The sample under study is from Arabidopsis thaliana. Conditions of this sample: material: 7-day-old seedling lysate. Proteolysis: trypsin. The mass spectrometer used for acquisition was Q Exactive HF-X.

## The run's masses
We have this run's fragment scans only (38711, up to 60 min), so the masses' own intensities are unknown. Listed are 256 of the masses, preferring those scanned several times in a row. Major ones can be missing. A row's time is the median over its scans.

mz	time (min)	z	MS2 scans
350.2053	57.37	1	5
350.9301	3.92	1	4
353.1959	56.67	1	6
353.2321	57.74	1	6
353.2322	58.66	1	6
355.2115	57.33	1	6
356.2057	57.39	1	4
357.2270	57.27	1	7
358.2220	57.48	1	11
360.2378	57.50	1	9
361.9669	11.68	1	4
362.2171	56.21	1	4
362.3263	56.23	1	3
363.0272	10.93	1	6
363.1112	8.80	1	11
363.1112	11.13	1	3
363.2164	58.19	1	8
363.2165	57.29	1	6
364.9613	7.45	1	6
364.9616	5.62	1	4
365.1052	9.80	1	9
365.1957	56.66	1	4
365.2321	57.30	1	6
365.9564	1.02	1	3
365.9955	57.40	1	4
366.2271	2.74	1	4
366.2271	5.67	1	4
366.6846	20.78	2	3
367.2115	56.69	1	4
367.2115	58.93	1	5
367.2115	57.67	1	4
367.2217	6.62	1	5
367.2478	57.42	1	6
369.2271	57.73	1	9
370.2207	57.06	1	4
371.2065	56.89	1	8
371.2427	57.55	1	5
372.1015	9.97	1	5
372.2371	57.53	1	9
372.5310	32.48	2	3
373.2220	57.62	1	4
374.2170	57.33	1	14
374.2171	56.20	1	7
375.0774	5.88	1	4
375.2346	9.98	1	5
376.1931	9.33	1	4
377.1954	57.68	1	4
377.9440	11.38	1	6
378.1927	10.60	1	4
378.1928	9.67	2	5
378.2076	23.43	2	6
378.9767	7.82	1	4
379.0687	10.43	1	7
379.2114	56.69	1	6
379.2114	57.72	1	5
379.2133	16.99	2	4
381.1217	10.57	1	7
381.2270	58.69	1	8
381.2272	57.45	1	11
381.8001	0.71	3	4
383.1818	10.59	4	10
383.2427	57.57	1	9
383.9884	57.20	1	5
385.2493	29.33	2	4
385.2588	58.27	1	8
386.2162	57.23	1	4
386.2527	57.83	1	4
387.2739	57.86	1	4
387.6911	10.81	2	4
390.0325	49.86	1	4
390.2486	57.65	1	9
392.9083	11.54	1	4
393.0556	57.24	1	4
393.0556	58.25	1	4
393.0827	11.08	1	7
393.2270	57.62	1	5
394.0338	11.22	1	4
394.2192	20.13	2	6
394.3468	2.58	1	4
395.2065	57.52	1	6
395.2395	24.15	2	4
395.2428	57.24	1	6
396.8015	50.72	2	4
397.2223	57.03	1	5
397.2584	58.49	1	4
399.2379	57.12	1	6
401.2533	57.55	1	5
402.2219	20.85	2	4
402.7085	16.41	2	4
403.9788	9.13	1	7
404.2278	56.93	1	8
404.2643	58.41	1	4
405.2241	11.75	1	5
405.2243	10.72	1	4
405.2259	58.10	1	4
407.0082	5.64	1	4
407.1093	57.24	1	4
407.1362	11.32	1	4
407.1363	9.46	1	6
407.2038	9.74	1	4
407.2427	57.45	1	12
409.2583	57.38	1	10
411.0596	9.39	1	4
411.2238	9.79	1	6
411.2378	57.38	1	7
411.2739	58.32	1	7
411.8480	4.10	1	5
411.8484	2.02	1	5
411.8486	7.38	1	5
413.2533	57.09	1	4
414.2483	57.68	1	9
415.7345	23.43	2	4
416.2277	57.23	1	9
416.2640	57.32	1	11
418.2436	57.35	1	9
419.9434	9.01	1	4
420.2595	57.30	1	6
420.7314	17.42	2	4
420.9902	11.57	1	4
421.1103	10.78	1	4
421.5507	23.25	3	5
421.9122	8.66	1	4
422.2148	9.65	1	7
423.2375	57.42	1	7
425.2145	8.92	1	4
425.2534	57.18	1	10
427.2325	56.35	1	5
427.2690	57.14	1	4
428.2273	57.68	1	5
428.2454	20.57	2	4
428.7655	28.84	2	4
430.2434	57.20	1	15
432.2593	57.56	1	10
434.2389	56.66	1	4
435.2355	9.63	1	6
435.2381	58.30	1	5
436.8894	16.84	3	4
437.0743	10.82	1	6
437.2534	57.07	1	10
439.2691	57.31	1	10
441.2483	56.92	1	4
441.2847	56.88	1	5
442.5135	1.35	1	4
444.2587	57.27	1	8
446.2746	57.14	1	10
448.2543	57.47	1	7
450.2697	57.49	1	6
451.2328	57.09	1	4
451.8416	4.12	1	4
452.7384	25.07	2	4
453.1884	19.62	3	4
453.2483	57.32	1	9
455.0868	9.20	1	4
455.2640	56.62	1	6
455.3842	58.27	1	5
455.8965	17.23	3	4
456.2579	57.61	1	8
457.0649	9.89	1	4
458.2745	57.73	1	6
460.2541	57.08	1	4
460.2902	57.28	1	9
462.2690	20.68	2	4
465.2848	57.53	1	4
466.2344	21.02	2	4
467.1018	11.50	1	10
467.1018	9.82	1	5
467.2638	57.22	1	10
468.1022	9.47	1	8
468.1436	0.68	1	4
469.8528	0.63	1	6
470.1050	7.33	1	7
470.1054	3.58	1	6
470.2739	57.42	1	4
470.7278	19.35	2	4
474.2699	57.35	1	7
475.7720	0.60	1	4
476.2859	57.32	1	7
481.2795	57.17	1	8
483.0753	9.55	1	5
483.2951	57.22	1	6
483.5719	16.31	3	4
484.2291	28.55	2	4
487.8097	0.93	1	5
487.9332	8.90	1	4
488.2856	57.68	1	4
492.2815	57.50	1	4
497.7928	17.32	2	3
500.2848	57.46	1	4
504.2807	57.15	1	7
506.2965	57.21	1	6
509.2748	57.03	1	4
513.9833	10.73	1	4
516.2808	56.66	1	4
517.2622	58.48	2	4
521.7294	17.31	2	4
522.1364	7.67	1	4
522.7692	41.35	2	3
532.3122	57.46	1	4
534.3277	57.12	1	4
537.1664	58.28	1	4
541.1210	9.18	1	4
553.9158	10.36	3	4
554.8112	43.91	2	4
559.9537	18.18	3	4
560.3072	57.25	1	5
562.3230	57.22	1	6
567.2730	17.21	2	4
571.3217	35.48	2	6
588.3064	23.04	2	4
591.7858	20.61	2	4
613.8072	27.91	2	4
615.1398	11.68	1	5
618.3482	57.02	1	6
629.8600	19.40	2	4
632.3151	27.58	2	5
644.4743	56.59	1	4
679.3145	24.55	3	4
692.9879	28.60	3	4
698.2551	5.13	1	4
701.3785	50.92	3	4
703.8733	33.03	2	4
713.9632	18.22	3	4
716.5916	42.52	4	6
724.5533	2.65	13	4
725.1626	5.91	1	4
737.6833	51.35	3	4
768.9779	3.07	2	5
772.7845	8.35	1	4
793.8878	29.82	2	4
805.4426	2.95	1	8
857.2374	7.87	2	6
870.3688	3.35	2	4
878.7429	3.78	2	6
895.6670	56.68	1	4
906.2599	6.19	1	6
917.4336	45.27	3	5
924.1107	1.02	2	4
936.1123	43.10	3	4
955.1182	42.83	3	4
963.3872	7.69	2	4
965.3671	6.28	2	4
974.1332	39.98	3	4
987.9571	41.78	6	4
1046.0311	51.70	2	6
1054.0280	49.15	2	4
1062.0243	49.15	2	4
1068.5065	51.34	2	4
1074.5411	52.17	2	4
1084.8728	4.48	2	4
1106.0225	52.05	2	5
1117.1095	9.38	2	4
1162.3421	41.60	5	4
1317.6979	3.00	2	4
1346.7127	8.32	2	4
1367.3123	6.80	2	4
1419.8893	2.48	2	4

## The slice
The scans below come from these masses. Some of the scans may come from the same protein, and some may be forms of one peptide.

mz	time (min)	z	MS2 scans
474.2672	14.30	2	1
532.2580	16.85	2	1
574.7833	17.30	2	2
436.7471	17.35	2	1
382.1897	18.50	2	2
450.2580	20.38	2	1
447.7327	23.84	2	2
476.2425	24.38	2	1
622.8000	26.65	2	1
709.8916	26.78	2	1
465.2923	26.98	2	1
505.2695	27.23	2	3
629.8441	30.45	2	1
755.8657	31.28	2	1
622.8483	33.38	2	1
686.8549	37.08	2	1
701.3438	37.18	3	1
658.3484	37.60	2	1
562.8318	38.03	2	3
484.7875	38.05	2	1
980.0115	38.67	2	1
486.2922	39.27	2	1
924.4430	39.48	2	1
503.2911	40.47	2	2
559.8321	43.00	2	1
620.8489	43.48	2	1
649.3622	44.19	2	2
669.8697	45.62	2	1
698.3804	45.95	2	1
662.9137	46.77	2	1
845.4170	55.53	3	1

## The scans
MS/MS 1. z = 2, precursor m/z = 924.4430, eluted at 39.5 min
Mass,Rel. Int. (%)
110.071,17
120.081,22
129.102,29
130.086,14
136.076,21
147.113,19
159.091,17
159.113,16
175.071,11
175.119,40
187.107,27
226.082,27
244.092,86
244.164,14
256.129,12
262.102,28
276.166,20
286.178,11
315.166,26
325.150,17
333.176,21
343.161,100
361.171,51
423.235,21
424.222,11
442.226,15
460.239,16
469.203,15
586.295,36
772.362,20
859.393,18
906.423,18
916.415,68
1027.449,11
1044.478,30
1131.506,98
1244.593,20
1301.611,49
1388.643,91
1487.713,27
Match: SSSVVSGLSQGSGEYFTR (prob. 99%)
Peak assignments: 120.081 (Imm-F), 136.076 (Imm-Y), 159.113 (internal SV-CO), 175.071 (b2), 175.119 (y1), 187.107 (internal SV), 244.092 (b3-H2O), 262.102 (b3), 276.166 (y2), 286.178 (internal SVV), 333.176 (a4), 343.161 (b4-H2O), 361.171 (b4), 423.235 (y3), 442.226 (b5-H2O), 460.239 (b5), 586.295 (y4), 772.362 (y6), 859.393 (y7), 916.415 (y8), 1027.449 (y9-NH3), 1044.478 (y9), 1131.506 (y10), 1244.593 (y11), 1301.611 (y12), 1388.643 (y13), 1487.713 (y14)

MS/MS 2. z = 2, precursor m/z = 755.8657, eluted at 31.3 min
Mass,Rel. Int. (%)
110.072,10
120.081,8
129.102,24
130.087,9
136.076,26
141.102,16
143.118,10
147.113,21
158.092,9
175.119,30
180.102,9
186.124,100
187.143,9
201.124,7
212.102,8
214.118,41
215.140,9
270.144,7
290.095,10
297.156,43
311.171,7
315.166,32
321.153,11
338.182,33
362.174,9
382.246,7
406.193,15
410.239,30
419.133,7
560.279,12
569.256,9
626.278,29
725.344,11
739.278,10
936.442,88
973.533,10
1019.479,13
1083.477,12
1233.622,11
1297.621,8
Match: (cam)-GVTLM(ox)PNVGYGSDK (prob. 70%)
Peak assignments: 129.102 (y1-H2O), 130.087 (y1-NH3), 136.076 (Imm-Y), 147.113 (y1), 186.124 (a2), 187.143 (internal TL-CO), 201.124 (internal VT), 212.102 (internal PN), 214.118 (b2), 215.140 (internal TL), 297.156 (b3-H2O), 311.171 (internal PNV), 315.166 (b3), 362.174 (internal TLM(ox)), 406.193 (y4), 410.239 (b4-H2O), 569.256 (y5), 626.278 (y6), 725.344 (y7), 936.442 (y9), 1019.479 (y10-CH4SO), 1083.477 (y10), 1297.621 (y12)

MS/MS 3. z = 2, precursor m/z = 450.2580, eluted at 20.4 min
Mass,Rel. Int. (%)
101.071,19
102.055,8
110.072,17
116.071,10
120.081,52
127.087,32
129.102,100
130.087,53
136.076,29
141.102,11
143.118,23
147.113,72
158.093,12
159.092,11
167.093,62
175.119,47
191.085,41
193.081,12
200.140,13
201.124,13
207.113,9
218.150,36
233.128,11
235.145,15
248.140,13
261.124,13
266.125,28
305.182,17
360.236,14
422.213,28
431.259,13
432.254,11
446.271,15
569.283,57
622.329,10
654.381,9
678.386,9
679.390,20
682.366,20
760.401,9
Match: (cam)-HAGVFIAK (prob. 45%) or H(cam)AGVFIAK (prob. 30%)
Peak assignments under the best match: 110.072 (Imm-H), 120.081 (Imm-F), 129.102 (y1-H2O), 130.087 (y1-NH3), 147.113 (y1), 167.093 (a1), 200.140 (y2-H2O), 201.124 (y2-NH3), 218.150 (y2), 266.125 (b2), 422.213 (b4), 569.283 (b5), 682.366 (b6)

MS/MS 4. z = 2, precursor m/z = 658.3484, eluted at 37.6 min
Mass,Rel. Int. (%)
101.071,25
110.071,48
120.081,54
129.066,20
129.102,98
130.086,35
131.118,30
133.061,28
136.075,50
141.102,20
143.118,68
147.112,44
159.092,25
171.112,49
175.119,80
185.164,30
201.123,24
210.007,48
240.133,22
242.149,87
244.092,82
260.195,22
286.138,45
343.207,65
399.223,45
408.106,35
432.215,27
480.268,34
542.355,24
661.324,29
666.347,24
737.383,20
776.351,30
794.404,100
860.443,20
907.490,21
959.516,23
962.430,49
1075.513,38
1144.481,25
Match: DQIVDLTVGNNK (prob. 90%)
Peak assignments: 101.071 (Imm-Q), 129.102 (y1-H2O), 130.086 (y1-NH3), 147.112 (y1), 244.092 (b2), 432.215 (y4), 480.268 (y9^2), 666.347 (b6-H2O), 860.443 (y8), 959.516 (y9)

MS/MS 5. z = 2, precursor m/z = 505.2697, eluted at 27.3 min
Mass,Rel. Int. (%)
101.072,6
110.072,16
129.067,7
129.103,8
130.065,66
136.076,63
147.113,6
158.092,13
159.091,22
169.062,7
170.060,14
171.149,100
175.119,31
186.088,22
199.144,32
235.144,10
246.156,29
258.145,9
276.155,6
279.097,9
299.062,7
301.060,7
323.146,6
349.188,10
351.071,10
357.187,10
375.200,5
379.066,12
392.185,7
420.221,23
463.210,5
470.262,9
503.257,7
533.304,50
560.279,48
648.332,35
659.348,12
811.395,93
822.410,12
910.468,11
Match: VVYDLASSR (prob. 99%)
Peak assignments: 136.076 (Imm-Y), 158.092 (y1-NH3), 171.149 (a2), 175.119 (y1), 199.144 (b2), 279.097 (internal YD), 392.185 (internal YDL), 420.221 (y4), 533.304 (y5), 648.332 (y6), 811.395 (y7), 910.468 (y8)

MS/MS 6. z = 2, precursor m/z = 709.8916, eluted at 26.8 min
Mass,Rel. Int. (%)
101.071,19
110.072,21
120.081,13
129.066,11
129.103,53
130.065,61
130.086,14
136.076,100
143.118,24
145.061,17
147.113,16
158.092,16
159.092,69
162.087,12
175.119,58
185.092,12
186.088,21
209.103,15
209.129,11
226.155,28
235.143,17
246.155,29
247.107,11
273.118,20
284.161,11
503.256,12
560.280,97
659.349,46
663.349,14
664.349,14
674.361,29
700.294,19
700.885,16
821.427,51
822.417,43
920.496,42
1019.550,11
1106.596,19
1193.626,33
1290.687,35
Match: KPSSVVFGNAAVSR (prob. 99%)
Peak assignments: 120.081 (Imm-F), 158.092 (y1-NH3), 175.119 (y1), 209.129 (b2-NH3), 226.155 (b2), 674.361 (y7), 700.885 (precursor-H2O^2), 821.427 (y8), 920.496 (y9), 1106.596 (y11), 1193.626 (y12), 1290.687 (y13)

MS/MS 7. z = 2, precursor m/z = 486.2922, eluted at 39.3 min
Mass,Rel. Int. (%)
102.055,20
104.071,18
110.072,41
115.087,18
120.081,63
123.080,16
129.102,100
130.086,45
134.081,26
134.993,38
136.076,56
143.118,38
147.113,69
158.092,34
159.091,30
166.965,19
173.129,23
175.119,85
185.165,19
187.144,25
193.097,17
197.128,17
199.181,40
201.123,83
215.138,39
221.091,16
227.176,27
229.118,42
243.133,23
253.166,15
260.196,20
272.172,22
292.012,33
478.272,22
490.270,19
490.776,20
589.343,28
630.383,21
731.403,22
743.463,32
Match: VELIQELK (prob. 60%) or EVLELQLK (prob. 20%)
Peak assignments under the best match: 102.055 (Imm-E), 129.102 (y1-H2O), 130.086 (y1-NH3), 147.113 (y1), 201.123 (a2), 229.118 (b2), 260.196 (y2), 630.383 (y5), 743.463 (y6)

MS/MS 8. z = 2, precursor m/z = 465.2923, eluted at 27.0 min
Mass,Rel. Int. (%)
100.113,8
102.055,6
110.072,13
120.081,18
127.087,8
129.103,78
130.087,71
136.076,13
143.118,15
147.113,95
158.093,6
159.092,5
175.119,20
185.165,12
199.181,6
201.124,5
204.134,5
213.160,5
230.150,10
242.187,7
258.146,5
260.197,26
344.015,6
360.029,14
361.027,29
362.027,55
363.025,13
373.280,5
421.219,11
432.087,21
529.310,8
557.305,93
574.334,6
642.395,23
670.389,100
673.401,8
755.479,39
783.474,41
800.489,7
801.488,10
Match: (cam)-RITELLK (prob. 30%) or RITE(cam)LLK (prob. 5%) or (cam)-RLTELLK (prob. 5%)
Peak assignments under the best match: 102.055 (Imm-E), 129.103 (y1-H2O), 130.087 (y1-NH3), 147.113 (y1), 242.187 (y2-H2O), 260.197 (y2), 373.280 (y3), 529.310 (a4), 557.305 (b4), 642.395 (a5), 670.389 (b5), 755.479 (a6), 783.474 (b6)

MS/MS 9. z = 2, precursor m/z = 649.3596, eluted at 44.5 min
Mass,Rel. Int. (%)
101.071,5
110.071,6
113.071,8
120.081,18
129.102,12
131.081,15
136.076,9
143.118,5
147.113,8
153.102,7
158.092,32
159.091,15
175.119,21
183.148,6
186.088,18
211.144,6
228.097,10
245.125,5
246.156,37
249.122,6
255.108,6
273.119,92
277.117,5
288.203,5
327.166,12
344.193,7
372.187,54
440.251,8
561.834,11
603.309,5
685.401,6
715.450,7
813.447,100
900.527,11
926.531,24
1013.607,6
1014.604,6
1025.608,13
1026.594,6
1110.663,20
Match: (cam)-TNVIPIIEDAR (prob. 70%)
Peak assignments: 131.081 (a1), 158.092 (y1-NH3), 175.119 (y1), 183.148 (internal IP-CO), 211.144 (internal IP), 245.125 (a2), 246.156 (y2), 255.108 (b2-H2O), 273.119 (b2), 344.193 (a3), 372.187 (b3), 603.309 (y5), 813.447 (y7), 926.531 (y8)

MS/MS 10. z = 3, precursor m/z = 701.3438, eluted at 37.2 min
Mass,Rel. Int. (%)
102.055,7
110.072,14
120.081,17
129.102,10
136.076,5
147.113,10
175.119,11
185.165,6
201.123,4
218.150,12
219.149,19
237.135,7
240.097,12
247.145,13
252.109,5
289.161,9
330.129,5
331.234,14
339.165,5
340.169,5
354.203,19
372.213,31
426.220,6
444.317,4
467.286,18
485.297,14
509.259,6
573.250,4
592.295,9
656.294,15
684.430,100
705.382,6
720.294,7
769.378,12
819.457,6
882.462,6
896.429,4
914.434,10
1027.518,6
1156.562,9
Match: FVVHNTSELELLM(ox)M(ox)HNR (prob. 99%)
Peak assignments: 102.055 (Imm-E), 110.072 (Imm-H), 120.081 (Imm-F), 175.119 (y1), 219.149 (a2), 247.145 (b2), 289.161 (y2), 426.220 (y3), 509.259 (y4-CH4SO), 573.250 (y4), 656.294 (y5-CH4SO), 720.294 (y5), 769.378 (y6-CH4SO), 882.462 (y7-CH4SO), 896.429 (b8-H2O), 914.434 (b8), 1027.518 (b9), 1156.562 (b10)

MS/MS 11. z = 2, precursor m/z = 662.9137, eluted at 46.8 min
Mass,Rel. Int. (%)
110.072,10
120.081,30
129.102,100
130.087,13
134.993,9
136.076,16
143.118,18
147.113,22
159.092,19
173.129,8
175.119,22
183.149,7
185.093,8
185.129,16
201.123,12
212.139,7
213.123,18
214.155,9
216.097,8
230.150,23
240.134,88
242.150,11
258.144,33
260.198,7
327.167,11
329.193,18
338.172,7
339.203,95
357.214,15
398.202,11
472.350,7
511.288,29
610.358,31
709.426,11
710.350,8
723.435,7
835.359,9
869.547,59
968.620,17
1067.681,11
Match: (cam)-VTVVPSAAALVIK (prob. 70%)
Peak assignments: 129.102 (a1), 130.087 (y1-NH3), 147.113 (y1), 173.129 (internal TV-CO), 185.093 (internal PS), 185.129 (internal AL), 201.123 (internal TV), 230.150 (a2), 240.134 (b2-H2O), 258.144 (b2), 260.198 (y2), 327.167 (internal PSAA), 339.203 (b3-H2O), 357.214 (b3), 398.202 (internal PSAAA), 472.350 (y4), 511.288 (internal PSAAAL), 869.547 (y9), 968.620 (y10), 1067.681 (y11)

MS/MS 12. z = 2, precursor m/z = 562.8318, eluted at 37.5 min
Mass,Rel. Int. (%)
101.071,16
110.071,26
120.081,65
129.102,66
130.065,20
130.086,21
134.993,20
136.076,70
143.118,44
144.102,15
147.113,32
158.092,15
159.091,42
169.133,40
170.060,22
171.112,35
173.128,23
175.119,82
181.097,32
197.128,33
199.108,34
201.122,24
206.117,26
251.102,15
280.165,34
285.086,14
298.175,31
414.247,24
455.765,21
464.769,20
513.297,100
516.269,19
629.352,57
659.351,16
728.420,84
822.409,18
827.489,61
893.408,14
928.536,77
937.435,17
Match: VPTVVLH(cam)FR (prob. 75%)
Peak assignments: 110.071 (Imm-H), 120.081 (Imm-F), 158.092 (y1-NH3), 169.133 (a2), 171.112 (internal PT-CO), 173.128 (internal TV-CO), 175.119 (y1), 181.097 (internal PT-H2O), 197.128 (b2), 199.108 (internal PT), 201.122 (internal TV), 280.165 (b3-H2O), 298.175 (b3), 414.247 (y6^2), 455.765 (y7-H2O^2), 464.769 (y7^2), 513.297 (y8^2), 516.269 (y3), 629.352 (y4), 728.420 (y5), 827.489 (y6), 928.536 (y7)

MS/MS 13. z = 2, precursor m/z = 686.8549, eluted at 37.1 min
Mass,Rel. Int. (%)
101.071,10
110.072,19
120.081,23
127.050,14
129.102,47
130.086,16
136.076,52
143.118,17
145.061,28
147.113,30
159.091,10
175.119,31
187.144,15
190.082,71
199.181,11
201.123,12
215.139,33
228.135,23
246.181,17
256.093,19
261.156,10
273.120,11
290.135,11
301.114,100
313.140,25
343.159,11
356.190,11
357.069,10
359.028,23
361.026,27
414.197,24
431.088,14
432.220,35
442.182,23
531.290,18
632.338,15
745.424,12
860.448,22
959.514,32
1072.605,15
Relative to scan 4, the neutral mass is about 57.01 Da heavier. The peaks in common include scan 4's y1, y4, y8 and y9. Shifted by that mass: that scan's b2 to 301.114.
Match: (cam)-DQIVDLTVGNNK (prob. 65%) or D(cam)QIVDLTVGNNK (prob. 5%)
Peak assignments under the best match: 101.071 (Imm-Q), 129.102 (y1-H2O), 130.086 (y1-NH3), 145.061 (a1), 147.113 (y1), 261.156 (y2), 273.120 (a2), 301.114 (b2), 414.197 (b3), 432.220 (y4), 531.290 (y5), 632.338 (y6), 745.424 (y7), 860.448 (y8), 959.514 (y9), 1072.605 (y10)

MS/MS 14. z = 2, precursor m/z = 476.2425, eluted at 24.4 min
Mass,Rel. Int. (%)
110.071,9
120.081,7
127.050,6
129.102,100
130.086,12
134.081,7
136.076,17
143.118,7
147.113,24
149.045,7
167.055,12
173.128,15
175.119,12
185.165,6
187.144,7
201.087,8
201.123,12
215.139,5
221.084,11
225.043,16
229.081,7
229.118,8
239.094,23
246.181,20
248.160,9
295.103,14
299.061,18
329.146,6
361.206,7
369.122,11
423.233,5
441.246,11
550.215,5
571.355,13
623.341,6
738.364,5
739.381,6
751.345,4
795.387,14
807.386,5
Match: (cam)-VGDYVDVK (prob. 90%)
Peak assignments: 129.102 (a1), 130.086 (y1-NH3), 136.076 (Imm-Y), 147.113 (y1), 246.181 (y2), 329.146 (b3), 361.206 (y3), 623.341 (y5), 738.364 (y6), 795.387 (y7)

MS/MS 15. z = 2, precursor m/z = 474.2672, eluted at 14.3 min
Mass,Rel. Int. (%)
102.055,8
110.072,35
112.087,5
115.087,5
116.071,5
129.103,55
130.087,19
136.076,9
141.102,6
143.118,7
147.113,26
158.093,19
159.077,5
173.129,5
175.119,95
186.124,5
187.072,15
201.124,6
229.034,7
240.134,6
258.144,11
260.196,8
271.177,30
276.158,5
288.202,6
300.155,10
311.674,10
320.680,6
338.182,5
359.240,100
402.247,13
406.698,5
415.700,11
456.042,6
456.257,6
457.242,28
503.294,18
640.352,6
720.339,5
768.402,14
Match: no reliable match

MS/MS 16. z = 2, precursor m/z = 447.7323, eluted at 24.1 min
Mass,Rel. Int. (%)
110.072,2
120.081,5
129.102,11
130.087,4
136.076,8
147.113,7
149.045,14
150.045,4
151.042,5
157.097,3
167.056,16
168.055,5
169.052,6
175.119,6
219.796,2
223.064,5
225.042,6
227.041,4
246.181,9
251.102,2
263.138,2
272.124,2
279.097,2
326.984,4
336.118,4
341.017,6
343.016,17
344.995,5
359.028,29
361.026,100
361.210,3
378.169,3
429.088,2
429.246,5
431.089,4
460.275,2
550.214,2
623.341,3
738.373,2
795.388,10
Against scan 14, the neutral mass is about 57.02 Da lighter. Shared peaks include that scan's y1, y2, y3, y5, y6 and y7. Moved by the same mass: that scan's b3 to 272.124.
Match: VGDYVDVK (prob. 99%)
Peak assignments: 129.102 (a2), 130.087 (y1-NH3), 136.076 (Imm-Y), 147.113 (y1), 157.097 (b2), 246.181 (y2), 272.124 (b3), 361.210 (y3), 460.275 (y4), 623.341 (y5), 738.373 (y6), 795.388 (y7)

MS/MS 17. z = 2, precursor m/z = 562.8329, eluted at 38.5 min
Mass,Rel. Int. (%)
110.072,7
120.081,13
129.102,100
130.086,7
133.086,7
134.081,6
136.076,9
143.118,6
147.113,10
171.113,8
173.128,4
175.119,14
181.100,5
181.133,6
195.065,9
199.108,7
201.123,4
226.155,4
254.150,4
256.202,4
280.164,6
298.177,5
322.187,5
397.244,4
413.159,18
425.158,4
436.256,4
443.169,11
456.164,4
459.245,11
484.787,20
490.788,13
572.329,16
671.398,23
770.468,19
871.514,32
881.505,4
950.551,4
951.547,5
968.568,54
Match: (cam)-VPTVVLHFR (prob. 85%)
Peak assignments: 110.072 (Imm-H), 120.081 (Imm-F), 129.102 (a1), 171.113 (internal PT-CO), 173.128 (internal TV-CO), 175.119 (y1), 199.108 (internal PT), 201.123 (internal TV), 226.155 (a2), 254.150 (b2), 280.164 (internal PTV-H2O), 298.177 (internal PTV), 322.187 (y2), 397.244 (internal PTVV), 436.256 (y7^2), 459.245 (y3), 484.787 (y8^2), 572.329 (y4), 671.398 (y5), 770.468 (y6), 871.514 (y7), 950.551 (b8), 951.547 (y8-NH3), 968.568 (y8)

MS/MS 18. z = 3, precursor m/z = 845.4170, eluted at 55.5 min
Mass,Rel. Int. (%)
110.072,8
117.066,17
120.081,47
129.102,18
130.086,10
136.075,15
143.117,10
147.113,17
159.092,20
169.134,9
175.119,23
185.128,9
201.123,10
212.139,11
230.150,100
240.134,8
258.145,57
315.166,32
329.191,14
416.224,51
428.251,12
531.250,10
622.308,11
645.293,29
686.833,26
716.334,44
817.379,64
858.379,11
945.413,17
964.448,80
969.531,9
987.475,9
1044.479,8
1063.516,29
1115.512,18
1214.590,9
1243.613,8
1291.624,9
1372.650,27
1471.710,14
Match: (cam)-SLGISPFHEFAEVVFTANDSGPR (prob. 70%)
Peak assignments: 110.072 (Imm-H), 117.066 (a1), 120.081 (Imm-F), 175.119 (y1), 201.123 (internal IS), 230.150 (a2), 240.134 (b2-H2O), 258.145 (b2), 315.166 (b3), 329.191 (y3), 416.224 (y4), 428.251 (b4), 531.250 (y5), 622.308 (b11^2), 645.293 (y6), 686.833 (b12^2), 716.334 (y7), 817.379 (y8), 964.448 (y9), 1063.516 (y10), 1243.613 (b11), 1291.624 (y12), 1372.650 (b12), 1471.710 (b13)

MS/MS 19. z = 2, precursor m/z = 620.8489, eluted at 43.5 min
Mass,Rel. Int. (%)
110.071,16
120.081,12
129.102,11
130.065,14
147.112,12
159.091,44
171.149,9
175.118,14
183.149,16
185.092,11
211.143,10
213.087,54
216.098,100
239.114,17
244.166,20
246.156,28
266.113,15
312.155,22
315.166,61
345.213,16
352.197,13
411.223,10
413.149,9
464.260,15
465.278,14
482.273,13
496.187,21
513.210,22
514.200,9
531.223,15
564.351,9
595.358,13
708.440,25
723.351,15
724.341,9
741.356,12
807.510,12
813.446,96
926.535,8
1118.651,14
Match: TNVIPIIEDAR (prob. 99%)
Peak assignments: 175.118 (y1), 216.098 (b2), 246.156 (y2), 315.166 (b3), 411.223 (b4-NH3), 813.446 (y7), 926.535 (y8)
Probable co-eluting peptide: QGPM(ox)TPLPDVVIIHTPK (3+, m/z 620.34): 147.112 (y1), 244.166 (y2), 345.213 (y3), 482.273 (y4), 531.223 (b5), 595.358 (y5), 708.440 (y6), 741.356 (b7), 807.510 (y7), 1118.651 (y10)

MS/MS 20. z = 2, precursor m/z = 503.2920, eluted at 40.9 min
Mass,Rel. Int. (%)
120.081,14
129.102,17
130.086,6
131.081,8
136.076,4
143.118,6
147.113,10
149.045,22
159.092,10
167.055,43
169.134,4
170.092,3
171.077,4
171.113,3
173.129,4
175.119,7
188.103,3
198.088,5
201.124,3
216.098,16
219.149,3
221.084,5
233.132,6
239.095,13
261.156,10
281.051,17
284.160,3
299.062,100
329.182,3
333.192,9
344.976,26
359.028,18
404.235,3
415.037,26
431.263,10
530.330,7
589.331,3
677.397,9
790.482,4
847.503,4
Match: (cam)-TGLFVGLNK (prob. 85%)
Peak assignments: 120.081 (Imm-F), 129.102 (y1-H2O), 130.086 (y1-NH3), 131.081 (a1), 147.113 (y1), 188.103 (a2), 198.088 (b2-H2O), 216.098 (b2), 261.156 (y2), 329.182 (b3), 431.263 (y4), 530.330 (y5), 677.397 (y6), 790.482 (y7), 847.503 (y8)

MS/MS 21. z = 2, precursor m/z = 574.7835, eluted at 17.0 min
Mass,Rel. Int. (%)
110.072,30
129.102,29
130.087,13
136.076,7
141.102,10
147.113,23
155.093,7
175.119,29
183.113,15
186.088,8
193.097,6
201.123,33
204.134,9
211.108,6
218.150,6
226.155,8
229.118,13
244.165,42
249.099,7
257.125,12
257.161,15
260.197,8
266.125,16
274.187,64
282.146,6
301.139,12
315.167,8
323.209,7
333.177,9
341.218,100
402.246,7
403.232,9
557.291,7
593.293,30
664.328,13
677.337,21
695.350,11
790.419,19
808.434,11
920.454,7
Match: EVAGQAPYE(cam)K (prob. 75%)
Peak assignments: 129.102 (y1-H2O), 130.087 (y1-NH3), 136.076 (Imm-Y), 147.113 (y1), 201.123 (a2), 211.108 (b2-H2O), 229.118 (b2), 257.125 (internal AGQ), 282.146 (b3-H2O), 315.167 (y2-H2O), 333.177 (y2), 593.293 (y4), 664.328 (y5), 920.454 (y8)

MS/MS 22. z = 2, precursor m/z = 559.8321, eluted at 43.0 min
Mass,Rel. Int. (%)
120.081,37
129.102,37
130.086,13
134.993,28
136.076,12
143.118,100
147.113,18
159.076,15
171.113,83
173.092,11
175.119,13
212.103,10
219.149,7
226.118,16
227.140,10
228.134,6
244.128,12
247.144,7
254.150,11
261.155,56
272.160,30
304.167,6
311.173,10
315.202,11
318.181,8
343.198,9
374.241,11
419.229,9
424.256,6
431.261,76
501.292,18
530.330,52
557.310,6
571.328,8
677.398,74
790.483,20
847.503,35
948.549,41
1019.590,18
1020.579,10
Against scan 20, this peptide measures about 113.08 Da heavier. Shared peaks include that scan's y1, y2, y4, y5, y6, y7 and y8.
Match: VATGLFVGLNK (prob. 99%)
Peak assignments: 120.081 (Imm-F), 129.102 (y1-H2O), 130.086 (y1-NH3), 143.118 (a2), 147.113 (y1), 159.076 (internal TG), 171.113 (b2), 173.092 (internal AT), 219.149 (internal FV-CO), 228.134 (internal LN), 244.128 (y2-NH3), 247.144 (internal FV), 254.150 (b3-H2O), 261.155 (y2), 272.160 (b3), 304.167 (internal FVG), 311.173 (b4-H2O), 318.181 (internal GLF), 343.198 (internal ATGL), 374.241 (y3), 419.229 (internal TGLF), 424.256 (y8^2), 431.261 (y4), 501.292 (y10-H2O^2), 530.330 (y5), 571.328 (b6-H2O), 677.398 (y6), 790.483 (y7), 847.503 (y8), 948.549 (y9), 1019.590 (y10)

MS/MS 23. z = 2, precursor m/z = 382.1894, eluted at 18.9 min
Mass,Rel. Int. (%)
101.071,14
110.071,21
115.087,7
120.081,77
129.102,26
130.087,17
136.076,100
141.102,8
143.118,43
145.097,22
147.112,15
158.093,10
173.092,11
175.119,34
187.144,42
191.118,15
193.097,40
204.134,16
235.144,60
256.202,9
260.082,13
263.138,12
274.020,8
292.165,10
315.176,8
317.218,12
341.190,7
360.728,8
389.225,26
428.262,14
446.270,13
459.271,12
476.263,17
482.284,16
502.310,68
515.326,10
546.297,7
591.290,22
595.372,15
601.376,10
Match: TADFGPR (prob. 90%)
Peak assignments: 120.081 (Imm-F), 145.097 (a2), 158.093 (y1-NH3), 173.092 (b2), 175.119 (y1), 476.263 (y4), 591.290 (y5)

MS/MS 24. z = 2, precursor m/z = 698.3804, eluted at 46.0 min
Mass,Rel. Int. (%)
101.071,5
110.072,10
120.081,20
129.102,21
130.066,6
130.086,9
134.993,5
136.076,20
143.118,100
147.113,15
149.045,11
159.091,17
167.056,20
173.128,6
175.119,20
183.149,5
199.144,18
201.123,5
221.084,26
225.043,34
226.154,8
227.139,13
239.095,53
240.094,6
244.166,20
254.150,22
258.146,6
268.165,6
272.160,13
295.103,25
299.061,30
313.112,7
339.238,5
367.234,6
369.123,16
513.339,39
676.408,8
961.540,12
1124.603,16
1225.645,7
Match: (cam)-ITYGDIYPLGVK (prob. 85%)
Peak assignments: 129.102 (y1-H2O), 130.086 (y1-NH3), 136.076 (Imm-Y), 143.118 (a1), 147.113 (y1), 244.166 (a2), 254.150 (b2-H2O), 268.165 (internal PLG), 272.160 (b2), 367.234 (internal PLGV), 513.339 (y5), 676.408 (y6), 961.540 (y9), 1124.603 (y10), 1225.645 (y11)

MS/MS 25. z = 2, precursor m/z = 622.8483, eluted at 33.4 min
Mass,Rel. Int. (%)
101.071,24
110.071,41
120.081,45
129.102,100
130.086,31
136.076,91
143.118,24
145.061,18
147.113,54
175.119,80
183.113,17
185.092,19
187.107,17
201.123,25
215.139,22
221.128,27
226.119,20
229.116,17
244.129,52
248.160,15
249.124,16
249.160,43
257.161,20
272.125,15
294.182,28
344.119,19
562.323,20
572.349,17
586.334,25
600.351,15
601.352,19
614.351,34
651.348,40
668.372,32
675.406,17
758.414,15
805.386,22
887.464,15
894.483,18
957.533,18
Match: (cam)-DNGLLLHIHR (prob. 20%) or D(cam)NGLLLHIHR (prob. 10%) or KQMVRNINNK (prob. 5%)
Peak assignments under the best match: 110.071 (Imm-H), 145.061 (a1), 175.119 (y1), 344.119 (b3), 562.323 (y4), 675.406 (y5)

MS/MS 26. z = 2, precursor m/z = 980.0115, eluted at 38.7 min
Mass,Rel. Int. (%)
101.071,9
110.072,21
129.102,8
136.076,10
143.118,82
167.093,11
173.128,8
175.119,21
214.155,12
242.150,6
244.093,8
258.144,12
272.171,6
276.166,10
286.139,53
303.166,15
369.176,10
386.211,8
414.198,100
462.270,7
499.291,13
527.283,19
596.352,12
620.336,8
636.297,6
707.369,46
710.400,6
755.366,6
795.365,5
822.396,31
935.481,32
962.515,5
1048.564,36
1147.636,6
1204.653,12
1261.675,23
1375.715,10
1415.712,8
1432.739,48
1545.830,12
Match: (cam)-LDQIGNGGVIIDSGTSVTR (prob. 70%)
Peak assignments: 101.071 (Imm-Q), 143.118 (a1), 175.119 (y1), 214.155 (internal QI-CO), 242.150 (internal QI), 244.093 (internal DQ), 258.144 (a2), 276.166 (y2), 286.139 (b2), 414.198 (b3), 462.270 (y4), 499.291 (a4), 527.283 (b4), 620.336 (y6), 707.369 (y7), 755.366 (b7), 795.365 (b8-NH3), 822.396 (y8), 935.481 (y9), 1048.564 (y10), 1147.636 (y11), 1204.653 (y12), 1261.675 (y13), 1375.715 (y14), 1415.712 (y15-NH3), 1432.739 (y15), 1545.830 (y16)

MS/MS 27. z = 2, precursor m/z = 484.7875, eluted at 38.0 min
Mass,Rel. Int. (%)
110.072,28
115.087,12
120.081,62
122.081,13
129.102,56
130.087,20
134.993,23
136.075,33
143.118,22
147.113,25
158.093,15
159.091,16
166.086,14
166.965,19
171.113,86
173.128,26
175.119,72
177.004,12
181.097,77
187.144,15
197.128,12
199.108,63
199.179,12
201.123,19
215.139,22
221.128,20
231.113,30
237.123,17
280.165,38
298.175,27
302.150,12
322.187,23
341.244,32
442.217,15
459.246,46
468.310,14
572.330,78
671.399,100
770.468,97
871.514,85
Compared with scan 17, the neutral mass is about 156.09 Da lighter. The peaks in common include scan 17's y1, y2, y3, y4, y5, y6 and y7.
Match: PTVVLHFR (prob. 99%)
Peak assignments: 110.072 (Imm-H), 120.081 (Imm-F), 158.093 (y1-NH3), 171.113 (a2), 173.128 (internal TV-CO), 175.119 (y1), 181.097 (b2-H2O), 199.108 (b2), 201.123 (internal TV), 280.165 (b3-H2O), 298.175 (b3), 322.187 (y2), 442.217 (y3-NH3), 459.246 (y3), 572.330 (y4), 671.399 (y5), 770.468 (y6), 871.514 (y7)

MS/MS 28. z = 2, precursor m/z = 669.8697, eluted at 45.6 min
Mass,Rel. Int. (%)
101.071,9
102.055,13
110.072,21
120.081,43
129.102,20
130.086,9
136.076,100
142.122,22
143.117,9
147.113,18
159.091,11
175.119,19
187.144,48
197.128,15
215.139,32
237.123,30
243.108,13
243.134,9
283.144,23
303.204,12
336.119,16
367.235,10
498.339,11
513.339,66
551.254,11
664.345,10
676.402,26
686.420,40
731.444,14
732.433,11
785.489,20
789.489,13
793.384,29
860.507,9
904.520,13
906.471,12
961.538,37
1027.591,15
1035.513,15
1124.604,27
Against scan 24, the neutral mass is about 57.02 Da lighter. Recurring here: scan 24's y1, y5, y6, y9 and y10. Moved by the same mass: that scan's b2 to 215.139.
Match: ITYGDIYPLGVK (prob. 99%)
Peak assignments: 129.102 (y1-H2O), 130.086 (y1-NH3), 136.076 (Imm-Y), 147.113 (y1), 187.144 (a2), 197.128 (b2-H2O), 215.139 (b2), 303.204 (y3), 336.119 (internal YGD), 367.235 (internal PLGV), 513.339 (y5), 676.402 (y6), 789.489 (y7), 904.520 (y8), 961.538 (y9), 1124.604 (y10)

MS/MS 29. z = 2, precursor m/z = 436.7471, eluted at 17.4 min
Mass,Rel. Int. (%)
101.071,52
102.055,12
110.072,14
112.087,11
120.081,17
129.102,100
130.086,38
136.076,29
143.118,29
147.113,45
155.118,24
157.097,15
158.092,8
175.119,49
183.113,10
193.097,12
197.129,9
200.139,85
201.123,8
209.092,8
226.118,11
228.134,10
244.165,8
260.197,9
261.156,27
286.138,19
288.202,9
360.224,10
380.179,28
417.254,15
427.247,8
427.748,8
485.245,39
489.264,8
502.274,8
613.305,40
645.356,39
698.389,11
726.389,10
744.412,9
Match: (cam)-AVGVEVNK (prob. 70%)
Peak assignments: 101.071 (a1), 102.055 (Imm-E), 129.102 (y1-H2O), 130.086 (y1-NH3), 147.113 (y1), 200.139 (a2), 228.134 (b2), 261.156 (y2), 286.138 (internal GVE), 360.224 (y3), 489.264 (y4), 645.356 (y6)

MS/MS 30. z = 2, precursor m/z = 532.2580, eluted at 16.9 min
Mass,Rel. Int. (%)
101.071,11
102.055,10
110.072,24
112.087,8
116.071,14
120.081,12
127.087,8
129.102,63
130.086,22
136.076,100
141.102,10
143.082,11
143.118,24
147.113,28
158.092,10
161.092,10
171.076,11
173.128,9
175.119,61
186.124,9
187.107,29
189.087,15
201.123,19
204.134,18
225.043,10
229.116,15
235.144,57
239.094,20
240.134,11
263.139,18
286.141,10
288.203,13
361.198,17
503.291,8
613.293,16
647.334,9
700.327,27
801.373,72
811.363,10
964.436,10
Match: VYTSSTSYR (prob. 99%)
Peak assignments: 112.087 (Imm-R-NH3), 136.076 (Imm-Y), 158.092 (y1-NH3), 161.092 (internal TS-CO), 171.076 (internal TS-H2O), 175.119 (y1), 189.087 (internal TS), 235.144 (a2), 263.139 (b2), 613.293 (y5), 700.327 (y6), 801.373 (y7), 964.436 (y8)

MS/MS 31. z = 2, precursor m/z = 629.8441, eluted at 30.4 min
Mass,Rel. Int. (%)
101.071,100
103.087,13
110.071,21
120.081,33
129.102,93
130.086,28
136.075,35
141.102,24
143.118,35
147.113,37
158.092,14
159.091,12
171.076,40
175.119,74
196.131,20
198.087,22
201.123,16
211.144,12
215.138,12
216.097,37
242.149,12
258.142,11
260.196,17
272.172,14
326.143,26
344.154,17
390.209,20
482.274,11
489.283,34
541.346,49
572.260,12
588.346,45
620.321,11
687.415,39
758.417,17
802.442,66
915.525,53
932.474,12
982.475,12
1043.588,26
Match: (cam)-ASQLDVVVTNR (prob. 70%)
Peak assignments: 101.071 (a1), 158.092 (y1-NH3), 175.119 (y1), 198.087 (b2-H2O), 201.123 (internal VT), 216.097 (b2), 242.149 (internal QL), 326.143 (b3-H2O), 344.154 (b3), 390.209 (y3), 489.283 (y4), 572.260 (b5), 588.346 (y5), 687.415 (y6), 802.442 (y7), 915.525 (y8), 1043.588 (y9)

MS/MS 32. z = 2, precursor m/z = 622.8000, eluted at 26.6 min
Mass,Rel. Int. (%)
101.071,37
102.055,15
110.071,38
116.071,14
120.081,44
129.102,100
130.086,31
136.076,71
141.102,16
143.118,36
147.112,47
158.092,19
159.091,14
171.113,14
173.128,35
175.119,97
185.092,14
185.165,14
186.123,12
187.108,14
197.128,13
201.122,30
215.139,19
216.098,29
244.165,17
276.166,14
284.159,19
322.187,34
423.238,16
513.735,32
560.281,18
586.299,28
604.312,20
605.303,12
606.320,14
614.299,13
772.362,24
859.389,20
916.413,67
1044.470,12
Relative to scan 1, this peptide measures about 603.29 Da lighter. Recurring here: scan 1's y1, y2, y3, y4, y6, y7, y8 and y9.
Match: LSQGSGEYFTR (prob. 99%)
Peak assignments: 101.071 (Imm-Q), 102.055 (Imm-E), 120.081 (Imm-F), 136.076 (Imm-Y), 158.092 (y1-NH3), 173.128 (a2), 175.119 (y1), 201.122 (b2), 216.098 (internal SQ), 276.166 (y2), 423.238 (y3), 513.735 (y9-H2O^2), 586.299 (y4), 772.362 (y6), 859.389 (y7), 916.413 (y8), 1044.470 (y9)

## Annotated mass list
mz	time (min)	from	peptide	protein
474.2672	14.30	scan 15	unassigned	-
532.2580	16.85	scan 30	VYTSSTSYR	SKS4
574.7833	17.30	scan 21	EVAGQAPYE(cam)K (uncertain)	RPL36C (or a close relative), if the peptide is right
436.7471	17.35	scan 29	(cam)-AVGVEVNK (uncertain)	RPL21A (or a close relative), if the peptide is right
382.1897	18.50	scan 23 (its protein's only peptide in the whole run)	TADFGPR	PIP5K9 (rests on one peptide)
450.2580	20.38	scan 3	(cam)-HAGVFIAK (only a guess)	FIB1 (or a close relative), if the peptide is right
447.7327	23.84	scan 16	VGDYVDVK	RPL21A (or a close relative)
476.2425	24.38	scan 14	(cam)-VGDYVDVK	RPL21A (or a close relative)
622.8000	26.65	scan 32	LSQGSGEYFTR	APF2
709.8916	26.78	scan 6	KPSSVVFGNAAVSR	APF2
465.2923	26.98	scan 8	(cam)-RITELLK (only a guess)	RPL36C (or a close relative), if the peptide is right
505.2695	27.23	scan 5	VVYDLASSR	APF2
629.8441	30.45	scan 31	(cam)-ASQLDVVVTNR (uncertain)	RPL32A, if the peptide is right
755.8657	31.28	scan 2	(cam)-GVTLM(ox)PNVGYGSDK (uncertain)	RPL32A (or a close relative), if the peptide is right
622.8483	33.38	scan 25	(cam)-DNGLLLHIHR (only a guess)	rbcL, if the peptide is right
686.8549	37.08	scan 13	(cam)-DQIVDLTVGNNK (uncertain)	-
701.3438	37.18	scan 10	FVVHNTSELELLM(ox)M(ox)HNR	RPL32A
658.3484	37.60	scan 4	DQIVDLTVGNNK	-
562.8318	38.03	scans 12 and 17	(cam)-VPTVVLHFR	APF2
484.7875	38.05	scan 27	PTVVLHFR	APF2
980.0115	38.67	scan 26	(cam)-LDQIGNGGVIIDSGTSVTR (uncertain)	APF2, if the peptide is right
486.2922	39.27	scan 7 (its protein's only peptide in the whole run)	VELIQELK (uncertain)	EDA7, if the peptide is right (rests on one peptide)
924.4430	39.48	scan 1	SSSVVSGLSQGSGEYFTR	APF2
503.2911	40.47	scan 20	(cam)-TGLFVGLNK	RPL36C (or a close relative)
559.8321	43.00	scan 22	VATGLFVGLNK	RPL36C
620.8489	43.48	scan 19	TNVIPIIEDAR	FIB1 (or a close relative)
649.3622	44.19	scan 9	(cam)-TNVIPIIEDAR (uncertain)	FIB1 (or a close relative), if the peptide is right
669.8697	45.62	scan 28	ITYGDIYPLGVK	SKS4
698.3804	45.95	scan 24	(cam)-ITYGDIYPLGVK	SKS4
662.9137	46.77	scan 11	(cam)-VTVVPSAAALVIK (uncertain)	RPL12A (or a close relative), if the peptide is right
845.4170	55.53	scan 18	(cam)-SLGISPFHEFAEVVFTANDSGPR (uncertain)	TTR of Bos taurus, a contaminant, if the peptide is right

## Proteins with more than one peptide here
- Scans 1, 5, 6, 17, 27 and 32: 6 peptides of Aspartyl protease family protein 2 (APF2, Q9LNJ3). These scans cover residues 128-145, 300-313, 415-423 and 468-476 of its 485 residues. Scans 12 and 26 may belong here too.
- Scans 20 and 22: 2 peptides of Large ribosomal subunit protein eL36x (RPL36C, Q9LZ57). These scans cover residues 2-12 of its 108 residues. 1 of the peptides could also come from a close relative. Scans 8 and 21 may belong here too.
- Scans 24, 28 and 30: 2 peptides of At4g22010 (SKS4, O65449). These scans cover residues 32-43 and 510-518 of its 541 residues.